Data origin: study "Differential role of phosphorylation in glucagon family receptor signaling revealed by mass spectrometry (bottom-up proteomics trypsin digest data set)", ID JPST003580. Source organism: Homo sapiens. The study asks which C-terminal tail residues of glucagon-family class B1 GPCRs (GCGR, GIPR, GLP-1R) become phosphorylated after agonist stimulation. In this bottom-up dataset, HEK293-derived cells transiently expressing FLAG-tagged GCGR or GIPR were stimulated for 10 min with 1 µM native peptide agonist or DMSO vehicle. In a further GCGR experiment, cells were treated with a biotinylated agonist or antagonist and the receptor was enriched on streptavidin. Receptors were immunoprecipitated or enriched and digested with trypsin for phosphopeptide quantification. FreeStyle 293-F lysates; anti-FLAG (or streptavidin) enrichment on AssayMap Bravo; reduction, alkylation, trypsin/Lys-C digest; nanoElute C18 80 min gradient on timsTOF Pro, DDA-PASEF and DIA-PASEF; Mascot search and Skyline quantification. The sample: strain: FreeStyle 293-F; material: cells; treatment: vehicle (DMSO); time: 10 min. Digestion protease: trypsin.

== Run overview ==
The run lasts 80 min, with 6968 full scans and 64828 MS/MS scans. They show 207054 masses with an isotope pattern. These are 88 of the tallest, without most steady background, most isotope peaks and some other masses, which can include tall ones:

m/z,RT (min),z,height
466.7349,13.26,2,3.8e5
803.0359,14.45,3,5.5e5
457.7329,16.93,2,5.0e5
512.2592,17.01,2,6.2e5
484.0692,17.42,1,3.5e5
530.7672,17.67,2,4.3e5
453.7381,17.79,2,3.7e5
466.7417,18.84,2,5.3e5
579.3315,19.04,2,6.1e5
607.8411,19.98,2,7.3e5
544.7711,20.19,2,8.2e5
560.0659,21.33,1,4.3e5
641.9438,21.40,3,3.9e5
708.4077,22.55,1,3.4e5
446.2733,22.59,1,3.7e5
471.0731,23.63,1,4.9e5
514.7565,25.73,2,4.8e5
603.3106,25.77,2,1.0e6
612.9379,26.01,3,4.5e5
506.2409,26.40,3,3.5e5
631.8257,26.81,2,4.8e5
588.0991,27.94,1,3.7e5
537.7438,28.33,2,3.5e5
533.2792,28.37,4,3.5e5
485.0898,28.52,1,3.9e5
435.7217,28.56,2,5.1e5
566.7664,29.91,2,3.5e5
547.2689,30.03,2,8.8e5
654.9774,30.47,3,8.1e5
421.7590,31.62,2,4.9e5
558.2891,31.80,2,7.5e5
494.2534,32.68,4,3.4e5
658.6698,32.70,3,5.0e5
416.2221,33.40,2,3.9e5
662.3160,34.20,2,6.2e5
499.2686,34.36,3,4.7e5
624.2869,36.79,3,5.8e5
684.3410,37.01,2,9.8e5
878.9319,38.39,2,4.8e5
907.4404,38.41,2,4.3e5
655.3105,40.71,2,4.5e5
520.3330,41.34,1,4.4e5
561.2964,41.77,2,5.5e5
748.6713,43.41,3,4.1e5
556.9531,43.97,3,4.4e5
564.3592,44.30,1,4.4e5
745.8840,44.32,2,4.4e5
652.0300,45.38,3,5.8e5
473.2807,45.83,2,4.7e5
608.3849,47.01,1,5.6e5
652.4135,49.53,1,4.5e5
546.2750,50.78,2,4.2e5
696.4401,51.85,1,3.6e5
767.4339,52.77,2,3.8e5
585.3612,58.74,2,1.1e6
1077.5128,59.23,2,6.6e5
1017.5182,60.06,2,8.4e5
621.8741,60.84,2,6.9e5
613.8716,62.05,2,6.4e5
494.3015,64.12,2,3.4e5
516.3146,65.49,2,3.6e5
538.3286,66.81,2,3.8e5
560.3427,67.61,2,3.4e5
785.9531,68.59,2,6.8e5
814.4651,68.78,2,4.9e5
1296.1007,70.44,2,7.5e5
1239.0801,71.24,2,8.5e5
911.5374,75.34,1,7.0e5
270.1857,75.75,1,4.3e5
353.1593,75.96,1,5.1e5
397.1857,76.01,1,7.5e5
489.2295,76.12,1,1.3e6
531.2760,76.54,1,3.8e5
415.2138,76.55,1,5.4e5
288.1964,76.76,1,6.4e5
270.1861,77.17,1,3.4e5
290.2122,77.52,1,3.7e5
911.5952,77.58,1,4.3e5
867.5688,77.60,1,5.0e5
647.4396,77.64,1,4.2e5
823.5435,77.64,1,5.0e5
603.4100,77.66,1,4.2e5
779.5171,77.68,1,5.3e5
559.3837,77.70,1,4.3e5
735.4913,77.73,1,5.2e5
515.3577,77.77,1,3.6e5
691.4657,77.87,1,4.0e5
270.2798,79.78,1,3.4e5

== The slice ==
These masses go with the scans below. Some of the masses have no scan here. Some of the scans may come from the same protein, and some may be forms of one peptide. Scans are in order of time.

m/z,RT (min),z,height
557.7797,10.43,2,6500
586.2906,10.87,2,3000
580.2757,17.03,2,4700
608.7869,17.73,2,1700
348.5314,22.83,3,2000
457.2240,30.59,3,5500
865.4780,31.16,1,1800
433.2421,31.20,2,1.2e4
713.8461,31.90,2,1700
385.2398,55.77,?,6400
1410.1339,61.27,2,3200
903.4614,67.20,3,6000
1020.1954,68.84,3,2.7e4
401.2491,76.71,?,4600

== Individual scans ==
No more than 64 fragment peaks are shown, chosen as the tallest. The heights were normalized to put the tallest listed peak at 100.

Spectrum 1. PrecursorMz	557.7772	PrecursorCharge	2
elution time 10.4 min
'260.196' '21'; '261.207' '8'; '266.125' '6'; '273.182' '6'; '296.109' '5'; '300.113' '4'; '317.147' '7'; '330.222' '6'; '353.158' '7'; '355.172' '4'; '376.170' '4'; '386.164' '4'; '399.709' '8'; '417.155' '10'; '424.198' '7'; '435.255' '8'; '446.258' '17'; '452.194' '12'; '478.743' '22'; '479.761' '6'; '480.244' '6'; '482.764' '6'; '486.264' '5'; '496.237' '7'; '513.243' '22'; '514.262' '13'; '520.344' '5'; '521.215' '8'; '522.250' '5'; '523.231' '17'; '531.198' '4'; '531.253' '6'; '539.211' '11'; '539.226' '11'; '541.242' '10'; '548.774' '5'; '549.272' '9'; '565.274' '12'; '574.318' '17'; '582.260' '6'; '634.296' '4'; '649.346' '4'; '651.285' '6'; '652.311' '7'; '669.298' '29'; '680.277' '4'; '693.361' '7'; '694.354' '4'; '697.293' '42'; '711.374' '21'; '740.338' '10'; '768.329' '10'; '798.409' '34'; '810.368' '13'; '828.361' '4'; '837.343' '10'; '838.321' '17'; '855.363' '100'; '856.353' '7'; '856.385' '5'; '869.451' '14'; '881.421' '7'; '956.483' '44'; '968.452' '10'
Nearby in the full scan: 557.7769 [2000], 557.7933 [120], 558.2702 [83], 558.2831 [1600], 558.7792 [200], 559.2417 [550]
Assigned peaks: 855.363 b9; 956.483 y9; 798.409 y7; 669.298 b7; 513.243 a6; 478.743 y9^2; 711.374 y6; 260.196 y2; 838.321 b9-NH3; 523.231 b6-H2O; 574.318 y5; 446.258 y4; 869.451 y8; 514.262 y10^2; 740.338 b8; 837.343 b9-H2O; 541.242 b6; 968.452 b10; 549.272 precursor-NH3^2; 399.709 y7^2; 317.147 b4; 693.361 y6-H2O; 353.158 int SHQ; 424.198 int ASHQ; 266.125 int HQ; 651.285 b7-H2O; 548.774 precursor-H2O^2; 386.164 b5-H2O; 694.354 y6-NH3
Likeliest peptide: SASASHQADIK
Confidence in the match: secure, 99%
Protein: Delta(14)-sterol reductase LBR (LBR, Q14739)

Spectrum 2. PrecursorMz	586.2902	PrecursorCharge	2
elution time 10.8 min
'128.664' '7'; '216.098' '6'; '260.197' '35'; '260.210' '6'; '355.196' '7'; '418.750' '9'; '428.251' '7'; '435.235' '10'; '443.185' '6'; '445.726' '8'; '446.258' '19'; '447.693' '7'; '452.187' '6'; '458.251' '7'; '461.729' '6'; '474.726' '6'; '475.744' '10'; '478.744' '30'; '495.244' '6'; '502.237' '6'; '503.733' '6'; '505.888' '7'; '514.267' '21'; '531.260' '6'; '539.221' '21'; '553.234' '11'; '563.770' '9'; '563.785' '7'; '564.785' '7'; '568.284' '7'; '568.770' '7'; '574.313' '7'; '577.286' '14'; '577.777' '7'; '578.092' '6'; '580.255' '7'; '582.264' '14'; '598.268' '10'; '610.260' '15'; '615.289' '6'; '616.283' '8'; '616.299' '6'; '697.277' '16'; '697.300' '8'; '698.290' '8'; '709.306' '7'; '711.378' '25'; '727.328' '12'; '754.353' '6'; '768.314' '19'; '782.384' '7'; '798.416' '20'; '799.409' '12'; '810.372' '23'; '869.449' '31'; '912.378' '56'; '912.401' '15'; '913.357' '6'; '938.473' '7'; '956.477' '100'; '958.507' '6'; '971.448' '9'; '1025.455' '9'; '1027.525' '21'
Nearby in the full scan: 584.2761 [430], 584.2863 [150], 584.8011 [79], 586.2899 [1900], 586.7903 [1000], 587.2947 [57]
Compared with scan 1, the neutral mass is about 57.03 Da heavier. The peaks in common include scan 1's y4, y5, y6, y7, y8, y9, y9^2 and y10^2. Shifted by that mass: scan 1's b6 to 598.268, b9 to 912.378, b10 to 1025.455.
Assigned peaks: 956.477 y9; 912.378 b9; 260.197 y2; 869.449 y8; 478.744 y9^2; 711.378 y6; 514.267 y10^2; 1027.525 y10; 798.416 y7; 446.258 y4; 577.286 precursor-H2O^2; 598.268 b6; 435.235 y8^2; 1025.455 b10; 447.693 b9-H2O^2; 428.251 y4-H2O; 580.255 b6-H2O; 938.473 y9-H2O; 574.313 y5; 577.777 precursor-NH3^2; 216.098 b2; 452.187 int HQAD; 443.185 b5-H2O
Likeliest peptide: (cam)-SASASHQADIK
Confidence in the match: favoured, 70%
Protein: Delta(14)-sterol reductase LBR (LBR, Q14739), if the peptide is right

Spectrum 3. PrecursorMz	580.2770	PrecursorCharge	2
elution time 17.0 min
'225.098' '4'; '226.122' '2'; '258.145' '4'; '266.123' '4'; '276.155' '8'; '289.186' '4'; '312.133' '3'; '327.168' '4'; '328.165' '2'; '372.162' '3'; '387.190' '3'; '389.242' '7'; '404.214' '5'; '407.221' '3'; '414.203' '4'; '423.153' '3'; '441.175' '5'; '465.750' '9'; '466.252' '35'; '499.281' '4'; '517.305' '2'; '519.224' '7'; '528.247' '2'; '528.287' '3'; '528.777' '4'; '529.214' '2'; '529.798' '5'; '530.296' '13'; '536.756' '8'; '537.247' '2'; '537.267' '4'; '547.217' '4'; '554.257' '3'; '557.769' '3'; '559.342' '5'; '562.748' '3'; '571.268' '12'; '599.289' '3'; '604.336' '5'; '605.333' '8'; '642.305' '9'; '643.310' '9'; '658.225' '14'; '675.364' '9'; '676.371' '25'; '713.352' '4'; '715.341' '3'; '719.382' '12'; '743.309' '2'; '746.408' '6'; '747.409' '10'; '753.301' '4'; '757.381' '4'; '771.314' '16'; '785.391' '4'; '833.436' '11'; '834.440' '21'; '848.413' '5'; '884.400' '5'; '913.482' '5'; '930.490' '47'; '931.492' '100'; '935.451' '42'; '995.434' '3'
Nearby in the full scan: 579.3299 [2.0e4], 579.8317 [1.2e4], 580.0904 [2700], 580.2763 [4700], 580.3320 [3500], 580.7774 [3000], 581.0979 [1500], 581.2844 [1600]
Assigned peaks: 935.451 y8; 771.314 b7; 658.225 b6; 719.382 y6; 571.268 precursor-H2O^2; 276.155 y2; 536.756 y9^2; 389.242 y3; 848.413 y7; 884.400 b8; 441.175 b4; 559.342 y5; 258.145 y2-H2O; 225.098 b2; 753.301 b7-H2O; 995.434 b9-H2O; 312.133 b3; 528.247 y9-NH3^2
Likeliest peptide: SHSEC(cam)GIIEK
Confidence in the match: secure, 99%
Protein: Probable ATP-dependent RNA helicase DDX20 (DDX20, Q9UHI6)
Likely interfering peptide: VKPSAASIDAAK, 2+, precursor 579.33. Ions: 289.186 y3; 404.214 y4; 675.364 y7; 746.408 y8; 833.436 y9; 930.490 y10

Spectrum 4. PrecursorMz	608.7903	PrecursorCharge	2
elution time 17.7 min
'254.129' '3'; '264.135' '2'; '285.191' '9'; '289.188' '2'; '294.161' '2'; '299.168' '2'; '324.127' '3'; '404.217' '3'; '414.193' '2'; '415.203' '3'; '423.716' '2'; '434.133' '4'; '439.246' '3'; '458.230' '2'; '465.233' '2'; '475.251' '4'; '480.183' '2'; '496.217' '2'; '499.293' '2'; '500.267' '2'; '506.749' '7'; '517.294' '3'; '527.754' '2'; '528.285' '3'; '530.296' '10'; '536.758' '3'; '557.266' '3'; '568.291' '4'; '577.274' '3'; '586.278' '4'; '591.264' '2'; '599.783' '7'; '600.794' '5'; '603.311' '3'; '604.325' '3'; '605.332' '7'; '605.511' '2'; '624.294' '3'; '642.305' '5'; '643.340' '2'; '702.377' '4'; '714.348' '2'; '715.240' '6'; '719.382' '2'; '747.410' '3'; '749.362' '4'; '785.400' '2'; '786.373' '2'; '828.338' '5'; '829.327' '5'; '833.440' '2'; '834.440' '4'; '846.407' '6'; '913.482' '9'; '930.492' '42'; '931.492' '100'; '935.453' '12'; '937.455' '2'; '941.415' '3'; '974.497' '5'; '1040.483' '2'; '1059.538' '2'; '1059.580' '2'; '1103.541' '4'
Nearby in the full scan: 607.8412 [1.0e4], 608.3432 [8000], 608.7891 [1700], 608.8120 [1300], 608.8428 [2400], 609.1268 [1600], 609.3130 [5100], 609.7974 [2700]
Assigned peaks: 935.453 y8; 599.783 precursor-H2O^2; 715.240 b6; 828.338 b7; 536.758 y9^2; 254.129 a2; 941.415 b8; 480.183 b4-H2O; 527.754 y9-H2O^2; 719.382 y6
Likeliest peptide: (cam)-SHSEC(cam)GIIEK
Confidence in the match: uncertain, 40%
Protein: Probable ATP-dependent RNA helicase DDX20 (DDX20, Q9UHI6), if the peptide is right

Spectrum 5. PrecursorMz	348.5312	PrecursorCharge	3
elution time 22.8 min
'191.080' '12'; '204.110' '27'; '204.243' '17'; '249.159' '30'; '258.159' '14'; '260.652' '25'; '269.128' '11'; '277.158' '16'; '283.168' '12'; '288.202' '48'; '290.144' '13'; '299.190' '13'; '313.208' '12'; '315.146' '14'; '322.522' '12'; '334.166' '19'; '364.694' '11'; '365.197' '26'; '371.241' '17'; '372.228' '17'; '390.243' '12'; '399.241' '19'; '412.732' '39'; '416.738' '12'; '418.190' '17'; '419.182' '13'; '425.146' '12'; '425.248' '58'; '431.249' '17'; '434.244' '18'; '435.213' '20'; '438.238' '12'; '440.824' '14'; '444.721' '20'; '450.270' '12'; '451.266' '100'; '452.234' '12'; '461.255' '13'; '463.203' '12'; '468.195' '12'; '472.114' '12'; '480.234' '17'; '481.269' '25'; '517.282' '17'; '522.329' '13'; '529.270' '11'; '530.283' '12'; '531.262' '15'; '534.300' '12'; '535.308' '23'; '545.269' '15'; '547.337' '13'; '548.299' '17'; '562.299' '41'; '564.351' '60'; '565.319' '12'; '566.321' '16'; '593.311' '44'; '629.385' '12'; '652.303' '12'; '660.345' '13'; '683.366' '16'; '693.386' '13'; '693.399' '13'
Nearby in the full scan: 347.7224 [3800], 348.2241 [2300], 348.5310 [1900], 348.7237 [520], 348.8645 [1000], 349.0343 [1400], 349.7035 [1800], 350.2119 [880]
Assigned peaks: 451.266 y3; 564.351 y4; 425.248 y6^2; 288.202 y2; 593.311 b4; 562.299 int RELY; 334.166 b2-NH3; 434.244 y3-NH3; 480.234 b3; 693.399 y5; 416.738 y6-NH3^2; 452.234 a3; 463.203 b3-NH3; 565.319 a4
Likeliest peptide: (cam)-HRELYLR
Confidence in the match: probable, 85%
Protein: Very-long-chain (3R)-3-hydroxyacyl-CoA dehydratase 3 (HACD3, Q9P035)

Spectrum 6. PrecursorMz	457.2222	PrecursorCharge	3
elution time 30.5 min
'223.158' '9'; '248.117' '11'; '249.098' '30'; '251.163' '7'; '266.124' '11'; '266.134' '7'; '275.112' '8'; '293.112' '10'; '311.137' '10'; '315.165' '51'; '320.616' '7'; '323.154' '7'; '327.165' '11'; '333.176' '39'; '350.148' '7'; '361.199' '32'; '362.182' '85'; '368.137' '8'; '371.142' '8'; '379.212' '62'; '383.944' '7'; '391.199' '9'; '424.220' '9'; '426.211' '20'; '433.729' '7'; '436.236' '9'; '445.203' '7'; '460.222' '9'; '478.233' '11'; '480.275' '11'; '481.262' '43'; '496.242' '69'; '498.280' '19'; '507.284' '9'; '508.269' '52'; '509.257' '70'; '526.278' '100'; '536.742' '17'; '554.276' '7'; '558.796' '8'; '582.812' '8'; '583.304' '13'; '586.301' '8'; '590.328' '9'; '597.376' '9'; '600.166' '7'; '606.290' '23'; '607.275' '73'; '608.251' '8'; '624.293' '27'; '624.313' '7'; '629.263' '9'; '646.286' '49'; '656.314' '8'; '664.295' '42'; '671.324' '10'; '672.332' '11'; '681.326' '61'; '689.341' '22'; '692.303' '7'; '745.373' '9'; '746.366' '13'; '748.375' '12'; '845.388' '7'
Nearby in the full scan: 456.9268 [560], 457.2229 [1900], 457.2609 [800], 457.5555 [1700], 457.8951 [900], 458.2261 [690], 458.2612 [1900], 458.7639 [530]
Assigned peaks: 526.278 b4; 362.182 b3-NH3; 607.275 y5-NH3; 509.257 b4-NH3; 496.242 y4; 379.212 b3; 681.326 y6; 508.269 b4-H2O; 315.165 y3-H2O; 664.295 y6-NH3; 333.176 y3; 361.199 b3-H2O; 249.098 b2-NH3; 624.293 y5; 606.290 y5-H2O; 689.341 b5; 498.280 a4; 746.366 b6; 248.117 b2-H2O; 478.233 y4-H2O; 266.124 b2; 671.324 b5-H2O; 293.112 int YE; 311.137 int FY; 424.220 int LFY
Likeliest peptide: QHLFYGQYEGK
Confidence in the match: secure, 99%
Protein: Importin-9 (IPO9, Q96P70)

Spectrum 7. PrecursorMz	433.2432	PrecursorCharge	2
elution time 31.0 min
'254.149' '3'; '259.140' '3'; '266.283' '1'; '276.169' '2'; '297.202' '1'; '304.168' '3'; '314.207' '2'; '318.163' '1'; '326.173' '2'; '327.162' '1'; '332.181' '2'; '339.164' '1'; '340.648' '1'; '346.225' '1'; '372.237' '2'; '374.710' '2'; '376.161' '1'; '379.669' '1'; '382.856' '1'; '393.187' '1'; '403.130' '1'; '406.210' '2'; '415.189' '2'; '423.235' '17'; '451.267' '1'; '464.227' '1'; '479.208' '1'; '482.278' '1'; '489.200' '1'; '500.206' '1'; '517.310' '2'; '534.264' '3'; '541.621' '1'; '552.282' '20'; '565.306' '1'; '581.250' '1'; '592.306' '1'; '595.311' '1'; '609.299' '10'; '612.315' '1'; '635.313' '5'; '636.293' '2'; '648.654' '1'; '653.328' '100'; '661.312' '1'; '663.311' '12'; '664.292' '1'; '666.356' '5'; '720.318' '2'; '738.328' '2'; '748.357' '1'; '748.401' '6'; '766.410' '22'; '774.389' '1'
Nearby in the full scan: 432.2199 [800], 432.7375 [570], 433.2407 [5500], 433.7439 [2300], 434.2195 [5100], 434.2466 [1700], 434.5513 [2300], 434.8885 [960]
Assigned peaks: 653.328 y5; 766.410 y6; 552.282 y4; 423.235 y3; 748.401 y6-H2O; 635.313 y5-H2O; 534.264 y4-H2O; 259.140 y2-NH3; 406.210 y3-NH3; 636.293 y5-NH3; 276.169 y2; 314.207 b3; 374.710 y6-H2O^2; 318.163 y5-H2O^2; 327.162 y5^2
Likeliest peptide: VLTEFTR
Confidence in the match: secure, 99%
Protein: Importin-9 (IPO9, Q96P70)

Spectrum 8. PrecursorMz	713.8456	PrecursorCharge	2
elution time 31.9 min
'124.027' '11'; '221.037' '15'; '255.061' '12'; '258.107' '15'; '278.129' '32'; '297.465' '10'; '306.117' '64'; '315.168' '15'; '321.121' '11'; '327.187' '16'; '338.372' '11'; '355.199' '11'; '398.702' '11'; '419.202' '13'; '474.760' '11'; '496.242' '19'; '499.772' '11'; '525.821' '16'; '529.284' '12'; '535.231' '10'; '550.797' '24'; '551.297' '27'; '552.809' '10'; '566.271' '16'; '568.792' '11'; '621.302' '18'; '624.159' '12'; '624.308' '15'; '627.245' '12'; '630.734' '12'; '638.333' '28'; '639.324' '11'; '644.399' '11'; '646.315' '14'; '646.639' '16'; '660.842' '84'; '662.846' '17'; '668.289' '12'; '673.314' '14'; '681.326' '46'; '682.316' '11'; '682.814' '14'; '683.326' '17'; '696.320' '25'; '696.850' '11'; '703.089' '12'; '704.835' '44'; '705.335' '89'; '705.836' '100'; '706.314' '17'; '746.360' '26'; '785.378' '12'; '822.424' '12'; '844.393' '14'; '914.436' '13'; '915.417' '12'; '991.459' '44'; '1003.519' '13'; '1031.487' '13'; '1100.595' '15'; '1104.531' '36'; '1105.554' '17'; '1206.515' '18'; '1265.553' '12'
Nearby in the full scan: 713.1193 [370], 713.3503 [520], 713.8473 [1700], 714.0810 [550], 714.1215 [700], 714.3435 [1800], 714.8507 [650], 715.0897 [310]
Against scan 6, this peptide measures about 57.03 Da heavier. Recurring here: scan 6's y4, y5 and y6. Shifted by that mass: that scan's b5 to 746.360.
Assigned peaks: 705.836 precursor-NH3^2 iso1; 705.335 precursor-NH3^2; 306.117 b2-NH3; 681.326 y6; 991.459 y8; 704.835 precursor-H2O^2; 1104.531 y9; 746.360 b5; 496.242 y4; 1206.515 b9-NH3; 621.302 y10^2; 566.271 b4-NH3; 315.168 y3-H2O; 624.308 y5; 844.393 y7; 914.436 b7-NH3; 419.202 b3-NH3; 785.378 b6-H2O
Likeliest peptide: (cam)-QHLFYGQYEGK
Confidence in the match: uncertain, 50%
Other possibilities: QH(cam)LFYGQYEGK, outside chance, 20%
Protein: Importin-9 (IPO9, Q96P70), if the peptide is right

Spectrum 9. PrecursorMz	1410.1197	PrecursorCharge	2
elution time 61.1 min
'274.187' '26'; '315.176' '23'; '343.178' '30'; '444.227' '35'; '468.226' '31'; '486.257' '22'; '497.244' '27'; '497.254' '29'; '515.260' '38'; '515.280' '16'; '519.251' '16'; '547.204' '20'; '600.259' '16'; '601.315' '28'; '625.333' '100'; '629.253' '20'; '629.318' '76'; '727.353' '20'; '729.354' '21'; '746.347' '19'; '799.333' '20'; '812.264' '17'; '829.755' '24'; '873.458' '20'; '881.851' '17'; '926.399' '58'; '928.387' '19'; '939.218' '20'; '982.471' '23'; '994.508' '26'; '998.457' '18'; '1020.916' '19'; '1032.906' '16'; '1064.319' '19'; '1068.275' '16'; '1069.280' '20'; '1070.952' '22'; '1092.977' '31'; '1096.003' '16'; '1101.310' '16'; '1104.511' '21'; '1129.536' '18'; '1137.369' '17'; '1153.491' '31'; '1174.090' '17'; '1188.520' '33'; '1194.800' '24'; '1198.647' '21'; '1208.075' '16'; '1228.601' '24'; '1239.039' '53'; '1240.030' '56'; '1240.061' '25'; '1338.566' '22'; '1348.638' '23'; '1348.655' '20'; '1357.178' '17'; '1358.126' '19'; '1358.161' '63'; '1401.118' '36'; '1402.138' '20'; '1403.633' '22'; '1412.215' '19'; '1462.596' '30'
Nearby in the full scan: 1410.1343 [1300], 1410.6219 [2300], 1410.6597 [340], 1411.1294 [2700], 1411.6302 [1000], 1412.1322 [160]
Assigned peaks: 625.333 y5; 1239.039 y21^2; 515.260 b4; 1401.118 precursor-H2O^2; 444.227 b3; 1188.520 y20^2; 1462.596 y12; 343.178 b2; 497.254 b4-H2O; 274.187 y2; 1228.601 b10; 315.176 a2; 982.471 b8; 729.354 int PQQFVE; 873.458 y7; 1129.536 b9
Likeliest peptide: (cam)-VWTANPQQFVEDEDDDTFSYTVR
Confidence in the match: uncertain, 40%
Protein: Importin-9 (IPO9, Q96P70), if the peptide is right

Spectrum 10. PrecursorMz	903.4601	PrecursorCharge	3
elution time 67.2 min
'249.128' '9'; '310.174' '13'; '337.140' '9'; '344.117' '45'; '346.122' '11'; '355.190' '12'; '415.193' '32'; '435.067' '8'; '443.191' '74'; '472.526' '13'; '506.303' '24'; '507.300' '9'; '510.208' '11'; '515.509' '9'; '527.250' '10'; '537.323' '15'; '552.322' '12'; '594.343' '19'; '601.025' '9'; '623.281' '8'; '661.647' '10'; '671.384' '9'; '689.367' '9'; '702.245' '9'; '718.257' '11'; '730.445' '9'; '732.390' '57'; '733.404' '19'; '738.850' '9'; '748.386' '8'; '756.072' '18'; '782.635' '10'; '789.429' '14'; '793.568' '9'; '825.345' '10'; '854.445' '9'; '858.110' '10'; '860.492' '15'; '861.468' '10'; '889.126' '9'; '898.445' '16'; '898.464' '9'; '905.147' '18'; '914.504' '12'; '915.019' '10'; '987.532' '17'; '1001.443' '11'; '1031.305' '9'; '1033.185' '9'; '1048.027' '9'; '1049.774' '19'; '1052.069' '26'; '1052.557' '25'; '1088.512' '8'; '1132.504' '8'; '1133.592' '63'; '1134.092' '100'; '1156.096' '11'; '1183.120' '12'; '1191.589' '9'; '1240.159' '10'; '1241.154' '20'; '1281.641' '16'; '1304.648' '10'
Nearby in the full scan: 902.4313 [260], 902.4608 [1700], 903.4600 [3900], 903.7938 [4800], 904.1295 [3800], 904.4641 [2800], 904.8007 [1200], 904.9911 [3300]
Assigned peaks: 1134.092 y18^2 iso1; 443.191 b4; 1133.592 y18^2; 732.390 y6; 344.117 b3; 415.193 a4; 1052.069 y17^2; 506.303 y4; 594.343 y10^2; 987.532 y16^2; 1281.641 b21^2; 860.492 y7; 310.174 y2; 1183.120 y19^2; 510.208 b8^2; 718.257 b6-NH3; 1240.159 y20^2; 1191.589 b20-NH3^2; 1132.504 b9
Likeliest peptide: (cam)-GDNVYEFHLEFLDLVKPEPVYK
Confidence in the match: favoured, 70%
Protein: Very-long-chain (3R)-3-hydroxyacyl-CoA dehydratase 3 (HACD3, Q9P035), if the peptide is right

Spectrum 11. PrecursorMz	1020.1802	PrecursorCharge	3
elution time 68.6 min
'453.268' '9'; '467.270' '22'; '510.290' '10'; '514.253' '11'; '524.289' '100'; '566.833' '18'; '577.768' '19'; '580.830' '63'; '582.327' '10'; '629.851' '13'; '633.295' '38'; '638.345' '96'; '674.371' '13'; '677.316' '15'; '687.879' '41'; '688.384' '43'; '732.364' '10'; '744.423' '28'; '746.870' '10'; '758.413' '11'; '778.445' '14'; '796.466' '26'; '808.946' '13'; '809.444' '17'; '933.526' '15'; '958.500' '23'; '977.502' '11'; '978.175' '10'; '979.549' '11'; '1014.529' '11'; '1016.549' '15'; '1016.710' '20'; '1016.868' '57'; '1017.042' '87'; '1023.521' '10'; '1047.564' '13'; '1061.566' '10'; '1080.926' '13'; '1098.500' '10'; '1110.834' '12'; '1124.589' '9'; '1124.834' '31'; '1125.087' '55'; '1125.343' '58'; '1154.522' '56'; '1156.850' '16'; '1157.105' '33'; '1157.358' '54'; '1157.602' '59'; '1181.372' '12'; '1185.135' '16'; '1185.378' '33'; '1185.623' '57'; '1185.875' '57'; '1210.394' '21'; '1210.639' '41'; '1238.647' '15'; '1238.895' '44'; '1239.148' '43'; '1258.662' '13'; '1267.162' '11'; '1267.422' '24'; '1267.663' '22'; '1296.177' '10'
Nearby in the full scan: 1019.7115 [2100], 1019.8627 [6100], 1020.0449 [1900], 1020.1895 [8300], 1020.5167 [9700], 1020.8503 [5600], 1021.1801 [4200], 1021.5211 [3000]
Assigned peaks: 1154.522 y9; 577.768 y9^2; 677.316 b6; 514.253 b5
Likeliest peptide: EIAEAYLGYPVTNAVITVPAYFND(cam)SQR
Confidence in the match: outside chance, 35%
Protein: Heat shock 70 kDa protein 1A (HSPA1A, P0DMV8), if the peptide is right

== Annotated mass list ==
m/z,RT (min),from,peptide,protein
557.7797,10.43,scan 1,SASASHQADIK,LBR
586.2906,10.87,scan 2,(cam)-SASASHQADIK (uncertain),"LBR, if the peptide is right"
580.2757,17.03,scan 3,SHSEC(cam)GIIEK,DDX20
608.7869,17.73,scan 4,(cam)-SHSEC(cam)GIIEK (only a guess),"DDX20, if the peptide is right"
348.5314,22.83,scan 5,(cam)-HRELYLR,HACD3
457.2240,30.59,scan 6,QHLFYGQYEGK,IPO9
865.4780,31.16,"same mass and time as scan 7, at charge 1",VLTEFTR,IPO9
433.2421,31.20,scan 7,VLTEFTR,IPO9
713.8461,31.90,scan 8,(cam)-QHLFYGQYEGK (uncertain),"IPO9, if the peptide is right"
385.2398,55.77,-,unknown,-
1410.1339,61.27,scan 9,(cam)-VWTANPQQFVEDEDDDTFSYTVR (only a guess),"IPO9, if the peptide is right"
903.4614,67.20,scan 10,(cam)-GDNVYEFHLEFLDLVKPEPVYK (uncertain),"HACD3, if the peptide is right"
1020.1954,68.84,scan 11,EIAEAYLGYPVTNAVITVPAYFND(cam)SQR (only a guess),"HSPA1A, if the peptide is right"
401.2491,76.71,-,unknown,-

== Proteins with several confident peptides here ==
- Scans 6 and 7: 2 peptides of Importin-9 (IPO9, Q96P70). These scans cover residues 169-175 and 847-857 of its 1041 residues. Scans 8 and 9 may belong here too.